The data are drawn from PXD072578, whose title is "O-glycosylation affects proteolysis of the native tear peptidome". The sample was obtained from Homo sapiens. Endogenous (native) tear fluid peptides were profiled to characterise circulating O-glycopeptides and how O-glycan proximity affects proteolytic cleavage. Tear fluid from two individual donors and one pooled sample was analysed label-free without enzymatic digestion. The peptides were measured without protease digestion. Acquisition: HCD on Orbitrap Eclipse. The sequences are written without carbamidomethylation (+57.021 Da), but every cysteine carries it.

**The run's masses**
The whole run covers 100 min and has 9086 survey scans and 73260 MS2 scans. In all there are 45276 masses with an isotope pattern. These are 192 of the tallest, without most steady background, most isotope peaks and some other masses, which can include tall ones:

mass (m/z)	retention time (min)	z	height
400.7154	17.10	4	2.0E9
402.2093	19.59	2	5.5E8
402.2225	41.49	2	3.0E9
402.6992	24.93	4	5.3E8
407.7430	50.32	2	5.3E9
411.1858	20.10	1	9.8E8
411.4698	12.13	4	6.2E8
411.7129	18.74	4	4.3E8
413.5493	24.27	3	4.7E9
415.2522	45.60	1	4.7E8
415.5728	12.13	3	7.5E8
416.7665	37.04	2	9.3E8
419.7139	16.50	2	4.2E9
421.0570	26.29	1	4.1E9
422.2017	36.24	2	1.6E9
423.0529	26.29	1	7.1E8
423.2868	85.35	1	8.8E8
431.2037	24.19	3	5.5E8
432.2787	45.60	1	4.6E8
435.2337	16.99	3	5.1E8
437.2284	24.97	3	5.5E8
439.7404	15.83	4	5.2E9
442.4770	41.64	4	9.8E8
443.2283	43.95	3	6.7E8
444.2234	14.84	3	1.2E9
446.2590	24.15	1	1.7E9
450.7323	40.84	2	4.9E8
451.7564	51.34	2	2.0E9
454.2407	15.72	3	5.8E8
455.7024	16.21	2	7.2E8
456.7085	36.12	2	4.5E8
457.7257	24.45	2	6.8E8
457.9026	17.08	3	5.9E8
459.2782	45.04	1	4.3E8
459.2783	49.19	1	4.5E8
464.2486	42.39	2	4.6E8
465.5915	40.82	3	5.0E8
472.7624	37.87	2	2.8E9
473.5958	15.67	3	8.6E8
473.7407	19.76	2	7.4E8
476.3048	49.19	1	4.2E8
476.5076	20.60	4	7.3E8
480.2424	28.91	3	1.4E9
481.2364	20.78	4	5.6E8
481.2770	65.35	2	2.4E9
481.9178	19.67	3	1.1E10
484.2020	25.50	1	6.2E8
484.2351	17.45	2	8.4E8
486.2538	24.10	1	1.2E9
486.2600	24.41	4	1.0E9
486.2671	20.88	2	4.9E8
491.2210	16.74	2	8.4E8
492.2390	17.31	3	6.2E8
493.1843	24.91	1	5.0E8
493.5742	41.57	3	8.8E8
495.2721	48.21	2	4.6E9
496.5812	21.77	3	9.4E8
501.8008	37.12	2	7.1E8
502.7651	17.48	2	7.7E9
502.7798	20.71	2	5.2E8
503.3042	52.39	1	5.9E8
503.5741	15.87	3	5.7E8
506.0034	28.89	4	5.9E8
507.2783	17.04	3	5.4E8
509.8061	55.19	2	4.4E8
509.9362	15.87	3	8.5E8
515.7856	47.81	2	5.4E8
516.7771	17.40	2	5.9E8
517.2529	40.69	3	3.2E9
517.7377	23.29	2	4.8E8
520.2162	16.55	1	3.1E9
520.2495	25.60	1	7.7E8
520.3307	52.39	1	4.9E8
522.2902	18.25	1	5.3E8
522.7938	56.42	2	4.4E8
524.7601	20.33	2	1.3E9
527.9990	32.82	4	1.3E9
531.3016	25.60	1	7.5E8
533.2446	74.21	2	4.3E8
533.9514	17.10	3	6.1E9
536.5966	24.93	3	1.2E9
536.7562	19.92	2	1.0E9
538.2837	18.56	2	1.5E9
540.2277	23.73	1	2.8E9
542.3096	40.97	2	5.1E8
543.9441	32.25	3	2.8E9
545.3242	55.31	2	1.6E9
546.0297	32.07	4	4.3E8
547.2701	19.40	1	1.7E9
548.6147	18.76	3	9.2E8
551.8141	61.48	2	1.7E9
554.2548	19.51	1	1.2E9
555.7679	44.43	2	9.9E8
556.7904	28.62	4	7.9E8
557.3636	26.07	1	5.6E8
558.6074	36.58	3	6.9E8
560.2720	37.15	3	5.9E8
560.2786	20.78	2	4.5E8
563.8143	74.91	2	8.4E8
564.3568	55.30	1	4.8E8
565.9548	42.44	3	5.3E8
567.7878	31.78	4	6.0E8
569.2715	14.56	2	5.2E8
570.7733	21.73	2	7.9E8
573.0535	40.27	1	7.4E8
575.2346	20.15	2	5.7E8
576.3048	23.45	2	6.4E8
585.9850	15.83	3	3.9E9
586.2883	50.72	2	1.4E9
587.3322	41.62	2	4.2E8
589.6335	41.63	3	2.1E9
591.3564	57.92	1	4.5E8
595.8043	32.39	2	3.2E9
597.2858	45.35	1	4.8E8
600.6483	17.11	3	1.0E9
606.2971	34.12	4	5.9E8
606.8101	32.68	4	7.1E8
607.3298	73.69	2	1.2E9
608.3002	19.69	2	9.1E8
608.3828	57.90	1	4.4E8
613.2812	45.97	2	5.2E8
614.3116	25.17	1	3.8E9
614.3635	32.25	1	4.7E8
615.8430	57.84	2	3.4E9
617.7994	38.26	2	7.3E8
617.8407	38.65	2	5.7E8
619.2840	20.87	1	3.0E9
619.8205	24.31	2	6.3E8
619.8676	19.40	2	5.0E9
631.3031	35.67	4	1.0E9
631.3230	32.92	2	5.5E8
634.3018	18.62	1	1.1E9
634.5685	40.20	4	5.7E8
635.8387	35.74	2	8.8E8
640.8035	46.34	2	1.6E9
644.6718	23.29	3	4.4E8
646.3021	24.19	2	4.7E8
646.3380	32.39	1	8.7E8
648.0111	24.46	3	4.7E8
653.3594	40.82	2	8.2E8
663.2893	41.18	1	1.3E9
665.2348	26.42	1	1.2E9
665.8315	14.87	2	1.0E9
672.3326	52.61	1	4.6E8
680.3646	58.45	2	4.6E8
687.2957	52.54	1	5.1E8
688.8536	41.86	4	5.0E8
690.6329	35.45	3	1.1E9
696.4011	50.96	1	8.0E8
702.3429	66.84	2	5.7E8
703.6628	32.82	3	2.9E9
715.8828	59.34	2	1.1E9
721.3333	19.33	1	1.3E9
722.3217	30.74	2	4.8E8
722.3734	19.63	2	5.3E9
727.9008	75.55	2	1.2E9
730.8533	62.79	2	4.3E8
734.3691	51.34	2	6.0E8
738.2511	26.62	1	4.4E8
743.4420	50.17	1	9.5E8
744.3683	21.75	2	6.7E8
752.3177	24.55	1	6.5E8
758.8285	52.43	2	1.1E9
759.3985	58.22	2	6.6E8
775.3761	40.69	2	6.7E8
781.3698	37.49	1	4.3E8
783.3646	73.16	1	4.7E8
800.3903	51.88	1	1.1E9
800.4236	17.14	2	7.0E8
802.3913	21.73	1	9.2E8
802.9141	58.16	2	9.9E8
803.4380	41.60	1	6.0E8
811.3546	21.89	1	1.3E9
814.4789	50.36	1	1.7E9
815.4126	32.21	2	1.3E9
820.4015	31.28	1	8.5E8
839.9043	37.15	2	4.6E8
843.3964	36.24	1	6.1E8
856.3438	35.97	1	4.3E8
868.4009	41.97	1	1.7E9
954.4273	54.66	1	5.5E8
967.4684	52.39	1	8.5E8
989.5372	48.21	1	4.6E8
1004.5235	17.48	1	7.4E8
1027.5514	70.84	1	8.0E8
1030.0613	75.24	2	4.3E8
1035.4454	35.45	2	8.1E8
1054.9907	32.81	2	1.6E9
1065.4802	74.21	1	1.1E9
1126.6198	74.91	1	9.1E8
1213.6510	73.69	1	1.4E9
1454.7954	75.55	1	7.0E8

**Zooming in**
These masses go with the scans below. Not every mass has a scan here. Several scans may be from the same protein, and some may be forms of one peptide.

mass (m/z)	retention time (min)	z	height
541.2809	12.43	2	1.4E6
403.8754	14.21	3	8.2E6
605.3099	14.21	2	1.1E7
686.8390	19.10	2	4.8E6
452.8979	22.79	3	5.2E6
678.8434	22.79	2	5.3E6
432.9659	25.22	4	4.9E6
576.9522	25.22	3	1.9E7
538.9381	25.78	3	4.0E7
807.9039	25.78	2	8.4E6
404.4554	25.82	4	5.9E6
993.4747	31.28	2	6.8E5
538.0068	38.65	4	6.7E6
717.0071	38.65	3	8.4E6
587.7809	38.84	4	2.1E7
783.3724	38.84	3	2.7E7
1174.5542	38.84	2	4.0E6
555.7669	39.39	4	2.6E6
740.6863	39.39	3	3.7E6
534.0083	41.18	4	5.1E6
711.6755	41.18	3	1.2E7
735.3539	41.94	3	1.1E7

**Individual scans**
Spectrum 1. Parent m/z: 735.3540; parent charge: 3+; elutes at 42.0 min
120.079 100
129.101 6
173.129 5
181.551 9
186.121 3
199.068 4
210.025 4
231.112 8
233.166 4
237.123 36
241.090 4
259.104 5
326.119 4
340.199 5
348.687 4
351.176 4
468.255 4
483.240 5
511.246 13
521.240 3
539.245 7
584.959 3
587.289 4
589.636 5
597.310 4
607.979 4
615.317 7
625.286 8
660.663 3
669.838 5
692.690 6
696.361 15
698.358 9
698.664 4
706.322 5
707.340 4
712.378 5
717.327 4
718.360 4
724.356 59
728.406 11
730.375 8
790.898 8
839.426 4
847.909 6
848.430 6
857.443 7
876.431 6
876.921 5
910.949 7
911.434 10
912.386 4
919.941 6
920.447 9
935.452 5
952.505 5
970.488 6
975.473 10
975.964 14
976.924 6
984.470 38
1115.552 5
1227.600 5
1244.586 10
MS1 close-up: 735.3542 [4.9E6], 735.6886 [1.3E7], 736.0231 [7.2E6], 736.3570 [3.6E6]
Matched peaks: y2 = 237.123, b2 = 186.121, b5 = 511.246, b7 = 625.286, b8 = 724.356, b11 = 935.452, b14++ = 669.838, b16++ = 790.898, b17++ = 847.909, b18++ = 876.431, b19++ = 919.941, b20++ = 984.470, b8-NH3 = 707.340, b17-NH3++ = 839.426, b19-H2O++ = 910.949, b19-NH3++ = 911.434, b20-H2O++ = 975.473, b20-NH3++ = 975.964, a8 = 696.361, int NGS = 259.104, int PGGK = 340.199, int HGGV = 351.176, int PGGKQ = 468.255, imm F = 120.079, b19++ 13C = 920.447
Suggested sequence: GKGMHGGVPGGKQFIENGSEFA, probability 99%
Protein: Extracellular glycoprotein lacritin (LACRT, Q9GZZ8)

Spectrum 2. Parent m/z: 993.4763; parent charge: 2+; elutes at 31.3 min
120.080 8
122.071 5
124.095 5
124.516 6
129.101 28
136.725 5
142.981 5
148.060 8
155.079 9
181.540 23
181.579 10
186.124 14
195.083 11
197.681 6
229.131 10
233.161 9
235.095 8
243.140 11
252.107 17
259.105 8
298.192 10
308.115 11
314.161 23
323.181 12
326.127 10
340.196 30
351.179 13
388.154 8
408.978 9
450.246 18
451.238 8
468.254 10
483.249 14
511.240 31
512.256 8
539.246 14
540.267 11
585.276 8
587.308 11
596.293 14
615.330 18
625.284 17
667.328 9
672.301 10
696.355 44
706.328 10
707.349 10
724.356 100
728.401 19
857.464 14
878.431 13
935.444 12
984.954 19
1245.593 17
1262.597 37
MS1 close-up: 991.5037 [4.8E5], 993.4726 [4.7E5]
Against scan 1, this peptide measures about 218.10 Da lighter. Shared peaks include scan 1's b2, b5, b7, b8 and b11.
Matched peaks: y1 = 148.060, y2 = 235.095, y12 = 1262.597, b2 = 186.124, b5 = 511.240, b7 = 625.284, b8 = 724.356, b10 = 878.431, b11 = 935.444, y4-H2O = 388.154, y12-NH3 = 1245.593, b13-H2O++ = 587.308, a5 = 483.249, a8 = 696.355, precursor-NH3++ = 984.954, int HGG = 252.107, int NGS = 259.105, int GMH = 326.127, int PGGK = 340.196, int HGGV = 351.179, int PGGKQ = 468.254, imm F = 120.080
Suggested sequence: GKGMHGGVPGGKQFIENGSE, probability 90%
Protein: Extracellular glycoprotein lacritin (LACRT, Q9GZZ8)

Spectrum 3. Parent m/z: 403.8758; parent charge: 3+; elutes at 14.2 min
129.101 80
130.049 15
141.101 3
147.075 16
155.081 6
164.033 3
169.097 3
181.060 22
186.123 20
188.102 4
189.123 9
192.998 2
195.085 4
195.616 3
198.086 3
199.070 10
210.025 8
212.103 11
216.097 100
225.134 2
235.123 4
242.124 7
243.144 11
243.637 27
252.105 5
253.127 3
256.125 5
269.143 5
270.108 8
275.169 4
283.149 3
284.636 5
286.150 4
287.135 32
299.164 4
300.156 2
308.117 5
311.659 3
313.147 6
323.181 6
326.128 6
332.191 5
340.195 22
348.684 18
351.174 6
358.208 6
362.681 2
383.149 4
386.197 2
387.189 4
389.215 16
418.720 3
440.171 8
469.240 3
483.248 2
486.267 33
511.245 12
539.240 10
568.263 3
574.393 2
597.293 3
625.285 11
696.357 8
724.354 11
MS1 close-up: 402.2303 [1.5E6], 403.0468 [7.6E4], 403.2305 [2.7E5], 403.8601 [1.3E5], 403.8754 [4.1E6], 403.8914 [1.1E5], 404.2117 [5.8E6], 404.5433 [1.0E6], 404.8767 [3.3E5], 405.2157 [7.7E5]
Against scan 2, the neutral mass is about 776.33 Da lighter. Shared peaks include that scan's b2, b5, b7 and b8. Shifted by that mass: scan 2's y12 to 486.267 (y5 here).
Matched peaks: y1 = 147.075, y2 = 275.169, y3 = 332.191, y4 = 389.215, y5 = 486.267, y5++ = 243.637, y9++ = 418.720, b2 = 186.123, b3 = 243.144, b5 = 511.245, b5++ = 256.125, b6 = 568.263, b6++ = 284.636, b7 = 625.285, b7++ = 313.147, b8 = 724.354, b8++ = 362.681, y1-NH3 = 130.049, y5-NH3 = 469.240, y5-NH3++ = 235.123, b2-NH3 = 169.097, b3-H2O = 225.134, a5 = 483.248, a7 = 597.293, a8 = 696.357, int PGG = 212.103, int GMH = 326.128, int PGGK = 340.195, int HGGV = 351.174, int GMHG = 383.149
Suggested sequence: GKGMHGGVPGGKQ, probability 99%
Protein: Extracellular glycoprotein lacritin (LACRT, Q9GZZ8)

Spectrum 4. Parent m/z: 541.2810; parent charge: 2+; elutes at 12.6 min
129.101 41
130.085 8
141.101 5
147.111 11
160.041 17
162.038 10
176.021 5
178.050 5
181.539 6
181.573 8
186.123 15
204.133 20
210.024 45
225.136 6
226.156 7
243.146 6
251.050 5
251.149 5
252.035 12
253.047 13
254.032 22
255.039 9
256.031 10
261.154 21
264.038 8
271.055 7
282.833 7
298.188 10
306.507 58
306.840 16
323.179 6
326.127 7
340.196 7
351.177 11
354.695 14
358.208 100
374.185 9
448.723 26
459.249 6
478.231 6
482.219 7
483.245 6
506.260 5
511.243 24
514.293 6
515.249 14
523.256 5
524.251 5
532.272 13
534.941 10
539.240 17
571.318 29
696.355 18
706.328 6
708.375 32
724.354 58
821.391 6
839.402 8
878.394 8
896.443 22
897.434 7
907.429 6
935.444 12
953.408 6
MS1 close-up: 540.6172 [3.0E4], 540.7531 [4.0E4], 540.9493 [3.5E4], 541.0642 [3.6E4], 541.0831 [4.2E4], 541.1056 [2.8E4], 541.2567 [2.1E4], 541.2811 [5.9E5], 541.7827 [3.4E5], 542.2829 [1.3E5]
Compared with scan 3, this peptide measures about 128.06 Da lighter. Recurring here: that scan's b2, b3, b5 and b8. Shifted by that mass, divided by the ion's charge: that scan's y2 to 147.111 (y1 here), y3 to 204.133 (y2 here), y4 to 261.154 (y3 here), y5 to 358.208 (y4 here), y9++ to 354.695 (y8++ here).
Matched peaks: y1 = 147.111, y2 = 204.133, y3 = 261.154, y4 = 358.208, y6 = 514.293, y7 = 571.318, y8 = 708.375, y8++ = 354.695, y10 = 896.443, y10++ = 448.723, b2 = 186.123, b3 = 243.146, b4 = 374.185, b5 = 511.243, b8 = 724.354, b11 = 935.444, y1-H2O = 129.101, y1-NH3 = 130.085, y4-H2O = 340.196, b3-H2O = 225.136, a5 = 483.245, a8 = 696.355, precursor-H2O++ = 532.272, int GMH = 326.127, int HGGV = 351.177
Suggested sequence: GKGMHGGVPGGK, probability 99%
Protein: Extracellular glycoprotein lacritin (LACRT, Q9GZZ8)

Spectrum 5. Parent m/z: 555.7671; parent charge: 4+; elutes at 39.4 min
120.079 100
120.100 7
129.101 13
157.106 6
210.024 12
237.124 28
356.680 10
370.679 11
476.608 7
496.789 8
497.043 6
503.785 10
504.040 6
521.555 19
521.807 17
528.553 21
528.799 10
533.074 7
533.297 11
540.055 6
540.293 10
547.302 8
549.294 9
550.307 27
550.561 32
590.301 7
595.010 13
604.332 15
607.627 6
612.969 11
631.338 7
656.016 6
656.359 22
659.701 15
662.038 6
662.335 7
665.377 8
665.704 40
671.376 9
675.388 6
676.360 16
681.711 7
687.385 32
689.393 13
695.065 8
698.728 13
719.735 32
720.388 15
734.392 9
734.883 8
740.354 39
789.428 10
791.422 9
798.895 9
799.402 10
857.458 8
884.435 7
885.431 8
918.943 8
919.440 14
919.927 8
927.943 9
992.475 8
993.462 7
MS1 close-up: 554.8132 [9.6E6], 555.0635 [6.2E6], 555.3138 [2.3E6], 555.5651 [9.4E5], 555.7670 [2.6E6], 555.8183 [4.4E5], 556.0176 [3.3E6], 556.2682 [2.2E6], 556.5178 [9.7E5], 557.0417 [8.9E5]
Compared with scan 1, the neutral mass is about 16.00 Da heavier. Shared peaks include scan 1's y2. Shifted by that mass, divided by the ion's charge: scan 1's b8 to 740.354, b16++ to 798.895, b18++ to 884.435, b19++ to 927.943, b20++ to 992.475.
Matched peaks: y2 = 237.124, b8 = 740.354, b8++ = 370.679, b15++ = 734.392, b16++ = 798.895, b18++ = 884.435, b19++ = 927.943, b20++ = 992.475, b19-H2O++ = 918.943, b19-NH3++ = 919.440, imm F = 120.079, b16++ 13C = 799.402
Suggested sequence: GKGM(ox)HGGVPGGKQFIENGSEFA, probability 90%
Protein: Extracellular glycoprotein lacritin (LACRT, Q9GZZ8)

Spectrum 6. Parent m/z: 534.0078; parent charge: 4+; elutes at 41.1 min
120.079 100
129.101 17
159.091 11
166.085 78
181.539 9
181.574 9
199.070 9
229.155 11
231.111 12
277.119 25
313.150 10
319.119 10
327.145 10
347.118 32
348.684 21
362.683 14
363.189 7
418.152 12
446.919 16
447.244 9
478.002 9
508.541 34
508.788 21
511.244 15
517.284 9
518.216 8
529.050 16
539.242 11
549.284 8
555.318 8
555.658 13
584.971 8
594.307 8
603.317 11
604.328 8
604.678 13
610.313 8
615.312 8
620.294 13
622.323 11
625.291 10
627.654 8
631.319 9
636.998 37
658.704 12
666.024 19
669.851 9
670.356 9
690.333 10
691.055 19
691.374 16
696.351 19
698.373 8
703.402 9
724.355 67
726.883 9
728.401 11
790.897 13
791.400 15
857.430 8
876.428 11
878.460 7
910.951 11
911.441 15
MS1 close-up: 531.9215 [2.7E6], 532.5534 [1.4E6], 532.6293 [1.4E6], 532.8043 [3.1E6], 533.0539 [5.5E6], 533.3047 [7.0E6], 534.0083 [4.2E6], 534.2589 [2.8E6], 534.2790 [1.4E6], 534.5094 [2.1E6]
Compared with scan 1, the neutral mass is about 71.04 Da lighter. Shared peaks include that scan's b5, b7, b8, b14++, b16++ and b18++. Shifted by that mass: scan 1's y2 to 166.085 (y1 here).
Matched peaks: y1 = 166.085, b5 = 511.244, b7 = 625.291, b7++ = 313.150, b8 = 724.355, b8++ = 362.683, b14++ = 669.851, b16++ = 790.897, b18++ = 876.428, y2-H2O = 277.119, b19-H2O++ = 910.951, b19-NH3++ = 911.441, imm F = 120.079, b14++ 13C = 670.356, b16++ 13C = 791.400
Suggested sequence: GKGMHGGVPGGKQFIENGSEF, probability 90%
Protein: Extracellular glycoprotein lacritin (LACRT, Q9GZZ8)

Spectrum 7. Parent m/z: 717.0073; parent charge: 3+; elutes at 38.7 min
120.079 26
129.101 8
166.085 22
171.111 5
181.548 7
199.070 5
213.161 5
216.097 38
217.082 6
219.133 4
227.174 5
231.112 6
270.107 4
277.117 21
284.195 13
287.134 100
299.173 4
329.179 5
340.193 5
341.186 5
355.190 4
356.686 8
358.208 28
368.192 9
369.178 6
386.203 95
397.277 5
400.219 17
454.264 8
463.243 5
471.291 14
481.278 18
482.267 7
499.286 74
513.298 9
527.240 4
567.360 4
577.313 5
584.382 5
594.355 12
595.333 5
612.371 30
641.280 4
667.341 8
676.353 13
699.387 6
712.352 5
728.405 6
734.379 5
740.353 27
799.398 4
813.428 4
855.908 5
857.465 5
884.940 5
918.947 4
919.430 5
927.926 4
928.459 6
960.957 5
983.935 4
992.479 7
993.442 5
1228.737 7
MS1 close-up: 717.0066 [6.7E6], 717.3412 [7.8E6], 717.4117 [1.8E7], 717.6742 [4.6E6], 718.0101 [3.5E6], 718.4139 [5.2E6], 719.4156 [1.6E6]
Compared with scan 6, this peptide measures about 16.00 Da heavier. Shared peaks include scan 6's y1. Shifted by that mass: scan 6's b5 to 527.240, b7 to 641.280, b8 to 740.353.
Matched peaks: y1 = 166.085, b5 = 527.240, b7 = 641.280, b8 = 740.353, b15++ = 734.379, b17++ = 855.908, b20++ = 992.479, y2-H2O = 277.117, b5-CH4SO = 463.243, b8-CH4SO = 676.353, b19-H2O++ = 918.947, b19-NH3++ = 919.430, a8 = 712.352, imm F = 120.079
Suggested sequence: GKGM(ox)HGGVPGGKQFIENGSEF, probability 90%
Protein: Extracellular glycoprotein lacritin (LACRT, Q9GZZ8)

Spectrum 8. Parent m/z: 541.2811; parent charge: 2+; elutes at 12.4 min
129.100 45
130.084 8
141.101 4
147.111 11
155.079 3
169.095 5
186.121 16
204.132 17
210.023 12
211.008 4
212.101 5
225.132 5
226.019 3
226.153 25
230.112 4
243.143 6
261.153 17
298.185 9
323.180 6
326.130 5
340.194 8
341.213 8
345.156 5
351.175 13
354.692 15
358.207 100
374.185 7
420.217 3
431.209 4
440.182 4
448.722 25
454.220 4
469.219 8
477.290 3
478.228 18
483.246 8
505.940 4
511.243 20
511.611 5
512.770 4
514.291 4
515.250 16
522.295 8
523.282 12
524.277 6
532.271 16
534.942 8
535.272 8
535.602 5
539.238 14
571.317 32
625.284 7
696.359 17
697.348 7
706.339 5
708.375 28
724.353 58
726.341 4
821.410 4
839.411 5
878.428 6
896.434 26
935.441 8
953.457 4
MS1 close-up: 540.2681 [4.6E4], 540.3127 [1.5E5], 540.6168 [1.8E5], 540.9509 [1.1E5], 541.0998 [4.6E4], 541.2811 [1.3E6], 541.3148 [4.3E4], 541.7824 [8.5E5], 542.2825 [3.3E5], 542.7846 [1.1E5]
Same precursor as scan 4 and at about the same time. The peaks in common include that scan's y3, y4, y6, y7, y8, y8++, y10 and y10++.
Matched peaks: y1 = 147.111, y2 = 204.132, y3 = 261.153, y4 = 358.207, y6 = 514.291, y7 = 571.317, y8 = 708.375, y8++ = 354.692, y9 = 839.411, y9++ = 420.217, y10 = 896.434, y10++ = 448.722, y11++ = 512.770, b2 = 186.121, b3 = 243.143, b4 = 374.185, b5 = 511.243, b7 = 625.284, b8 = 724.353, b9 = 821.410, b10 = 878.428, b11 = 935.441, y1-H2O = 129.100, y1-NH3 = 130.084, y4-H2O = 340.194, b2-NH3 = 169.095, b3-H2O = 225.132, b8-H2O = 706.339, b10-NH3++ = 431.209, a5 = 483.246, a8 = 696.359, precursor-H2O++ = 532.271, int PG = 155.079, int PGG = 212.101, int HGGV = 351.175, int KGMH = 454.220
Suggested sequence: GKGMHGGVPGGK, probability 99%
Protein: Extracellular glycoprotein lacritin (LACRT, Q9GZZ8)

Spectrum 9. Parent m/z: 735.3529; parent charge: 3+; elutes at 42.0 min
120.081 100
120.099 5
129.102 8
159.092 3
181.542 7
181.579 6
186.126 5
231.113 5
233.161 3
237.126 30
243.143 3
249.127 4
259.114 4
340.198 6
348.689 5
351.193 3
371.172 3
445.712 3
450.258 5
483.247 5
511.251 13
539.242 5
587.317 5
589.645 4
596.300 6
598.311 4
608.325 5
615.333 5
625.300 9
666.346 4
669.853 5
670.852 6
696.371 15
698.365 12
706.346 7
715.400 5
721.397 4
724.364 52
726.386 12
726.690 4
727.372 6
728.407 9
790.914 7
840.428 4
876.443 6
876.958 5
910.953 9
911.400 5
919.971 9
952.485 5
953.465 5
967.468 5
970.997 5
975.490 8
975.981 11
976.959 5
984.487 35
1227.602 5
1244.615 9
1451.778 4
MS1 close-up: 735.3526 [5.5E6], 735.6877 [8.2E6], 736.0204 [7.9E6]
The same precursor as scan 1 and at about the same time. Shared peaks include that scan's b5, b7, b8, b14++, b16++, b18++, b20++ and y2.
Matched peaks: y2 = 237.126, b2 = 186.126, b5 = 511.251, b7 = 625.300, b8 = 724.364, b14++ = 669.853, b15 = 1451.778, b15++ = 726.386, b16++ = 790.914, b18++ = 876.443, b19++ = 919.971, b20++ = 984.487, b8-H2O = 706.346, b13-H2O++ = 587.317, b19-H2O++ = 910.953, b20-H2O++ = 975.490, b20-NH3++ = 975.981, a8 = 696.371, int PGGKQF = 615.333, imm F = 120.081
Suggested sequence: GKGMHGGVPGGKQFIENGSEFA, probability 99%
Protein: Extracellular glycoprotein lacritin (LACRT, Q9GZZ8)

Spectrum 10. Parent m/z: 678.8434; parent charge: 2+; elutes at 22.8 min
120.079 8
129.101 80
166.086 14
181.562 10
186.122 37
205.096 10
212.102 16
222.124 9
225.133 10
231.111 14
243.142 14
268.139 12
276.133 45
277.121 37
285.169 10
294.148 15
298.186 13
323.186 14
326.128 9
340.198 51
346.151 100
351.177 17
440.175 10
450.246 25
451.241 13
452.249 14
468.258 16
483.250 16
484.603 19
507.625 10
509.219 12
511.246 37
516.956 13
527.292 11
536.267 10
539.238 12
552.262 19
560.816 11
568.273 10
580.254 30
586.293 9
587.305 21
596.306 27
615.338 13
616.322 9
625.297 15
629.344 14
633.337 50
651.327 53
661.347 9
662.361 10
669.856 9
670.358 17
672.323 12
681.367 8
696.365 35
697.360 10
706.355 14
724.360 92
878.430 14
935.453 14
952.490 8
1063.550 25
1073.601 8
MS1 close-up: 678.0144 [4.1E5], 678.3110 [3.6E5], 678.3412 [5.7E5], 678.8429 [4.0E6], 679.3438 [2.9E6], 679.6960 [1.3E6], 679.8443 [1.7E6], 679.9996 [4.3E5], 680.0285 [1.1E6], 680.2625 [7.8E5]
Against scan 3, this peptide measures about 147.07 Da heavier. The peaks in common include scan 3's b2, b3, b5, b6, b7 and b8. Moved by the same mass: scan 3's y1 to 294.148 (y2 here), y5 to 633.337 (y6 here).
Matched peaks: y1 = 166.086, y2 = 294.148, y6 = 633.337, y12++ = 586.293, b2 = 186.122, b3 = 243.142, b5 = 511.246, b6 = 568.273, b7 = 625.297, b8 = 724.360, b10 = 878.430, b11 = 935.453, b12 = 1063.550, b13++ = 596.306, y2-H2O = 276.133, y2-NH3 = 277.121, b3-H2O = 225.133, b8-H2O = 706.355, b13-H2O++ = 587.305, a5 = 483.250, a8 = 696.365, int PGG = 212.102, int GMH = 326.128, int PGGK = 340.198, int HGGV = 351.177, int PGGKQ = 468.258, imm F = 120.079
Suggested sequence: GKGMHGGVPGGKQF, probability 99%
Protein: Extracellular glycoprotein lacritin (LACRT, Q9GZZ8)

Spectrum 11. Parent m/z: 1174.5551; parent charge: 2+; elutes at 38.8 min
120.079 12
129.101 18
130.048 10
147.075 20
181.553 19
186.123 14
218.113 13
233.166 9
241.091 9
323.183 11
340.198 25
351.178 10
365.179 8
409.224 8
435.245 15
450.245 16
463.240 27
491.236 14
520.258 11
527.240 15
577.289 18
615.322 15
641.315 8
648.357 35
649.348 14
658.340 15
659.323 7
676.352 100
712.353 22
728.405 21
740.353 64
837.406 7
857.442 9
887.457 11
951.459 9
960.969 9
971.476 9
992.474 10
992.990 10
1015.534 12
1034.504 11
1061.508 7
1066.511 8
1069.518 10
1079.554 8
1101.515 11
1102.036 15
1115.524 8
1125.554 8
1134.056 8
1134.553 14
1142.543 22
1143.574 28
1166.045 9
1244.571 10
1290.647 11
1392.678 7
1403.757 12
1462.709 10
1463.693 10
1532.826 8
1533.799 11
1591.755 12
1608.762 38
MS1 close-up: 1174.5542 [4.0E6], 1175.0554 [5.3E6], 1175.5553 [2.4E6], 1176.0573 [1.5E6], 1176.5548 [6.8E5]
Relative to scan 5, this peptide measures about 128.06 Da heavier. The peaks in common include scan 5's b8 and b20++. Moved by the same mass: scan 5's y2 to 365.179 (y3 here).
Matched peaks: y1 = 147.075, y2 = 218.113, y3 = 365.179, y15 = 1608.762, b2 = 186.123, b5 = 527.240, b8 = 740.353, b9 = 837.406, b11 = 951.459, b12 = 1079.554, b20++ = 992.474, b22++ = 1101.515, y1-NH3 = 130.048, y15-NH3 = 1591.755, y19-NH3++ = 971.476, b5-CH4SO = 463.240, b8-CH4SO = 676.352, b15-CH4SO = 1403.757, a8 = 712.353, precursor-NH3++ = 1166.045, int PGGK = 340.198, int HGGV = 351.178, int PGGKQF = 615.322, imm F = 120.079
Suggested sequence: GKGM(ox)HGGVPGGKQFIENGSEFAQ, probability 90%
Protein: Extracellular glycoprotein lacritin (LACRT, Q9GZZ8)

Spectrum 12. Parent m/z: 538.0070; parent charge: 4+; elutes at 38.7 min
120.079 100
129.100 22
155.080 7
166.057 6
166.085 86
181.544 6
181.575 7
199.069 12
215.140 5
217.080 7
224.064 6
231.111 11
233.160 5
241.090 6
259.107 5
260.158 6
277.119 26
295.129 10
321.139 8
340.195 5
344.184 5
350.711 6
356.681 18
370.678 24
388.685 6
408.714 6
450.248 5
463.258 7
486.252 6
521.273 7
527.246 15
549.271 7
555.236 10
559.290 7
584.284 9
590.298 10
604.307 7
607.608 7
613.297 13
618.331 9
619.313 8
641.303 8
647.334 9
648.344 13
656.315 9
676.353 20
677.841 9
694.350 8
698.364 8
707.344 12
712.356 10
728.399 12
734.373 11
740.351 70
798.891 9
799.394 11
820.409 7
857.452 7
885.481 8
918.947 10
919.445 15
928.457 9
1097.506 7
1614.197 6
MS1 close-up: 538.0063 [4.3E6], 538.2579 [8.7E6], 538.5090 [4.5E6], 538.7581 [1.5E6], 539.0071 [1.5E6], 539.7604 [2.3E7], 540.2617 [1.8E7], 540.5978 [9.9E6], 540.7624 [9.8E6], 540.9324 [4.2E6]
The same neutral mass as scan 7, at another charge and at about the same time. The peaks in common include scan 7's b5, b8, b15++ and y1.
Matched peaks: y1 = 166.085, y2 = 295.129, b5 = 527.246, b7++ = 321.139, b8 = 740.351, b8++ = 370.678, b13++ = 604.307, b14++ = 677.841, b15++ = 734.373, b16++ = 798.891, y2-H2O = 277.119, b8-CH4SO = 676.353, b19-H2O++ = 918.947, b19-NH3++ = 919.445, a8 = 712.356, int PG = 155.080, int SE = 217.080, int PGGK = 340.195, imm F = 120.079, b16++ 13C = 799.394
Suggested sequence: GKGM(ox)HGGVPGGKQFIENGSEF, probability 90%
Protein: Extracellular glycoprotein lacritin (LACRT, Q9GZZ8)

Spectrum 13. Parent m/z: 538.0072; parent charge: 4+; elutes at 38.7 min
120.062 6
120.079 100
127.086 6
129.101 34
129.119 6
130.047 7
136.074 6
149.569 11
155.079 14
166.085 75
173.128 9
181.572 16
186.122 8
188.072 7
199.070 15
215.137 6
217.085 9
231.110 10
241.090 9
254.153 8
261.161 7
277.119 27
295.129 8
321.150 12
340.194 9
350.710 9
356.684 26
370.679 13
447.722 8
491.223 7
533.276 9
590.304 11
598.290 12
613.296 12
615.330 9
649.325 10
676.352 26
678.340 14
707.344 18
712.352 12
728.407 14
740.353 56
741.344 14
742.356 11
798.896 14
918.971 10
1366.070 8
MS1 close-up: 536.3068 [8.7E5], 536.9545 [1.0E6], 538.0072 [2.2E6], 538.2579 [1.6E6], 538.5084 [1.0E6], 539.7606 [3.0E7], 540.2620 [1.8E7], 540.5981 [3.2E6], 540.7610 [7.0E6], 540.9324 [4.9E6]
The same precursor as scan 12 and at about the same time. Recurring here: scan 12's b8, b8++, b16++, y1 and y2.
Matched peaks: y1 = 166.085, y2 = 295.129, b2 = 186.122, b7++ = 321.150, b8 = 740.353, b8++ = 370.679, b10++ = 447.722, b16++ = 798.896, y2-H2O = 277.119, b8-CH4SO = 676.352, a8 = 712.352, int FI = 261.161, imm F = 120.079
Suggested sequence: GKGM(ox)HGGVPGGKQFIENGSEF, probability 90%
Protein: Extracellular glycoprotein lacritin (LACRT, Q9GZZ8)

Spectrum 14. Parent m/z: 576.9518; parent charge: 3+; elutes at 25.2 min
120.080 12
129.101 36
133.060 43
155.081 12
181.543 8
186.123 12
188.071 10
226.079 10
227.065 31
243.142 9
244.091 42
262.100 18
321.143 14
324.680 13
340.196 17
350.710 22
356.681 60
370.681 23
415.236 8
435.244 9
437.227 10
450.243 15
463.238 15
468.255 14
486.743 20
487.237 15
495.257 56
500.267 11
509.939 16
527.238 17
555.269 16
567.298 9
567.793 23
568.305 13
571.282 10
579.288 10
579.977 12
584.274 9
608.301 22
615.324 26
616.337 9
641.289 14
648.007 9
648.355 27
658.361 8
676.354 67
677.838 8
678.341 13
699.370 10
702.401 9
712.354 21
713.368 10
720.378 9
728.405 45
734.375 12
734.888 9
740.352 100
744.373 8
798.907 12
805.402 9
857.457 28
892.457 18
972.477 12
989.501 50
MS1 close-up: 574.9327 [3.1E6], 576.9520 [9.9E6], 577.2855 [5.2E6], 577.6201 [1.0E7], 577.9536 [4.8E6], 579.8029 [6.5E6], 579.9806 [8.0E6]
Compared with scan 12, the neutral mass is about 420.17 Da lighter. Shared peaks include scan 12's b5, b7++, b8, b8++, b14++, b15++ and b16++.
Matched peaks: y1 = 133.060, y2 = 262.100, y8 = 892.457, y9 = 989.501, y9++ = 495.257, b2 = 186.123, b3 = 243.142, b5 = 527.238, b7 = 641.289, b7++ = 321.143, b8 = 740.352, b8++ = 370.681, b14++ = 677.838, b15++ = 734.375, b16++ = 798.907, y2-H2O = 244.091, y9-NH3 = 972.477, y9-NH3++ = 486.743, b5-CH4SO = 463.238, b8-CH4SO = 676.354, a8 = 712.354, precursor-NH3+++ = 571.282, int PGGK = 340.196, int PGGKQ = 468.255, int PGGKQF = 615.324, imm F = 120.080, b14++ 13C = 678.341
Suggested sequence: GKGM(ox)HGGVPGGKQFIEN, probability 95%
Protein: Extracellular glycoprotein lacritin (LACRT, Q9GZZ8)

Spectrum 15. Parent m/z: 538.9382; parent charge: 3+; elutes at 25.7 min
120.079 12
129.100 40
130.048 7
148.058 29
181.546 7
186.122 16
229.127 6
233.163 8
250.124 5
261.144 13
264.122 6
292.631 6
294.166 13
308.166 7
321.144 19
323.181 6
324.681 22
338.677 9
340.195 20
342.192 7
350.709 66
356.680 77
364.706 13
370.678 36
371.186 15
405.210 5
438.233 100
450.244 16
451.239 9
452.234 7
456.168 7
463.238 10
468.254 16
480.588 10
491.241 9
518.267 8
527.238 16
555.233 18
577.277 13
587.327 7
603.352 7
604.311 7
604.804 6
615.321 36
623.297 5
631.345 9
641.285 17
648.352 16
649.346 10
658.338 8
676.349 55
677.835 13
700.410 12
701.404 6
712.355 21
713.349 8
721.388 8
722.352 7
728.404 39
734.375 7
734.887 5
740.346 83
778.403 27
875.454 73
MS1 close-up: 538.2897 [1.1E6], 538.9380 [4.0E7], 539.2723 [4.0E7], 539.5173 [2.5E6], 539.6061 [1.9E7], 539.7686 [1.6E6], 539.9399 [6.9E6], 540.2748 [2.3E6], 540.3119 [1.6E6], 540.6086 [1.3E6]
Compared with scan 14, this peptide measures about 114.04 Da lighter. Shared peaks include scan 14's b2, b5, b7, b7++, b8, b8++, b14++ and b15++. Shifted by that mass, divided by the ion's charge: that scan's y2 to 148.058 (y1 here), y8 to 778.403 (y7 here), y9 to 875.454 (y8 here), y9++ to 438.233 (y8++ here).
Matched peaks: y1 = 148.058, y2 = 261.144, y6 = 721.388, y7 = 778.403, y8 = 875.454, y8++ = 438.233, b2 = 186.122, b5 = 527.238, b5++ = 264.122, b6++ = 292.631, b7 = 641.285, b7++ = 321.144, b8 = 740.346, b8++ = 370.678, b13++ = 604.311, b14++ = 677.835, b15++ = 734.375, y1-H2O = 130.048, y4-H2O = 518.267, y12-NH3++ = 604.804, b5-CH4SO = 463.238, b8-CH4SO = 676.349, b8-H2O = 722.352, a8 = 712.355, int PGGK = 340.195, int PGGKQ = 468.254, int PGGKQF = 615.321, imm F = 120.079
Suggested sequence: GKGM(ox)HGGVPGGKQFIE, probability 98%
Protein: Extracellular glycoprotein lacritin (LACRT, Q9GZZ8)

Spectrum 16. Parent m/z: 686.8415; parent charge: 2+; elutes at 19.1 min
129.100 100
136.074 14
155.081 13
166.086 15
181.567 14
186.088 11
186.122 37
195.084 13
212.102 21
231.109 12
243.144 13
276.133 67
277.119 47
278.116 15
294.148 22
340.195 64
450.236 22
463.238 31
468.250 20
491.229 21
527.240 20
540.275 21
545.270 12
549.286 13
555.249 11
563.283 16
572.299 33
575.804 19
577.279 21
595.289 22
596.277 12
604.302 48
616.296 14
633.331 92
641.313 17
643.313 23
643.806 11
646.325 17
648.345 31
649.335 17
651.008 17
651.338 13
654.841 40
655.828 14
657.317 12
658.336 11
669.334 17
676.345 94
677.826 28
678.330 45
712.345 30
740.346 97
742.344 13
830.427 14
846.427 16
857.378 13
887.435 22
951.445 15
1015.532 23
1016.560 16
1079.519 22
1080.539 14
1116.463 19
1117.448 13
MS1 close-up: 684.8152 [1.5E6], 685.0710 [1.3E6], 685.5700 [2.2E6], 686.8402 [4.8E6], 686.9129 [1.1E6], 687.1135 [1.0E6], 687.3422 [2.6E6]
Against scan 10, the neutral mass is about 16.00 Da heavier. Shared peaks include scan 10's b2, b3, y1, y2 and y6. Shifted by that mass, divided by the ion's charge: scan 10's b5 to 527.240, b8 to 740.346, b11 to 951.445, b13++ to 604.302.
Matched peaks: y1 = 166.086, y2 = 294.148, y6 = 633.331, y13++ = 658.336, b2 = 186.122, b3 = 243.144, b5 = 527.240, b8 = 740.346, b11 = 951.445, b12++ = 540.275, b13++ = 604.302, y2-H2O = 276.133, y2-NH3 = 277.119, b5-CH4SO = 463.238, b7-CH4SO = 577.279, b8-CH4SO = 676.345, b10-CH4SO = 830.427, b13-H2O++ = 595.289, precursor-CH4SO++ = 654.841, precursor-H2O++ = 677.826, precursor-NH3++ = 678.330, int PGG = 212.102, int PGGK = 340.195
Suggested sequence: GKGM(ox)HGGVPGGKQF, probability 99%
Protein: Extracellular glycoprotein lacritin (LACRT, Q9GZZ8)

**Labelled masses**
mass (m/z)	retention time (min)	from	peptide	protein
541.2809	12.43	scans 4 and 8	GKGMHGGVPGGK	LACRT
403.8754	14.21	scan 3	GKGMHGGVPGGKQ	LACRT
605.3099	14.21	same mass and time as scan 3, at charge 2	GKGMHGGVPGGKQ	LACRT
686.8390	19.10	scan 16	GKGM(ox)HGGVPGGKQF	LACRT
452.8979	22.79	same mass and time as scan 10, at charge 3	GKGMHGGVPGGKQF	LACRT
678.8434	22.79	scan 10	GKGMHGGVPGGKQF	LACRT
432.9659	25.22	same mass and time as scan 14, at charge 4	GKGM(ox)HGGVPGGKQFIEN	LACRT
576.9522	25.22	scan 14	GKGM(ox)HGGVPGGKQFIEN	LACRT
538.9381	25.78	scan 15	GKGM(ox)HGGVPGGKQFIE	LACRT
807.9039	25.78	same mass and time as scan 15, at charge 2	GKGM(ox)HGGVPGGKQFIE	LACRT
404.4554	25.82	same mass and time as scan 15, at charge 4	GKGM(ox)HGGVPGGKQFIE	LACRT
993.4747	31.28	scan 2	GKGMHGGVPGGKQFIENGSE	LACRT
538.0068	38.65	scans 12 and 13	GKGM(ox)HGGVPGGKQFIENGSEF	LACRT
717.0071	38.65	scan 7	GKGM(ox)HGGVPGGKQFIENGSEF	LACRT
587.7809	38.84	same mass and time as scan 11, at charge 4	GKGM(ox)HGGVPGGKQFIENGSEFAQ	LACRT
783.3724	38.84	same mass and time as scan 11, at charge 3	GKGM(ox)HGGVPGGKQFIENGSEFAQ	LACRT
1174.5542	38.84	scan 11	GKGM(ox)HGGVPGGKQFIENGSEFAQ	LACRT
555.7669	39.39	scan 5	GKGM(ox)HGGVPGGKQFIENGSEFA	LACRT
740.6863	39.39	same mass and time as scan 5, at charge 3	GKGM(ox)HGGVPGGKQFIENGSEFA	LACRT
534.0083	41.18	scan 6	GKGMHGGVPGGKQFIENGSEF	LACRT
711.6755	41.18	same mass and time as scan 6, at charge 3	GKGMHGGVPGGKQFIENGSEF	LACRT
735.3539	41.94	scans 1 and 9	GKGMHGGVPGGKQFIENGSEFA	LACRT

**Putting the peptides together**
- Scans 1, 2, 3, 4, 5, 6, 7, 8, 9, 10, 11, 12, 13, 14, 15 and 16: 9 peptides of Extracellular glycoprotein lacritin (LACRT, Q9GZZ8). These scans cover residues 103-125 of its 138 residues.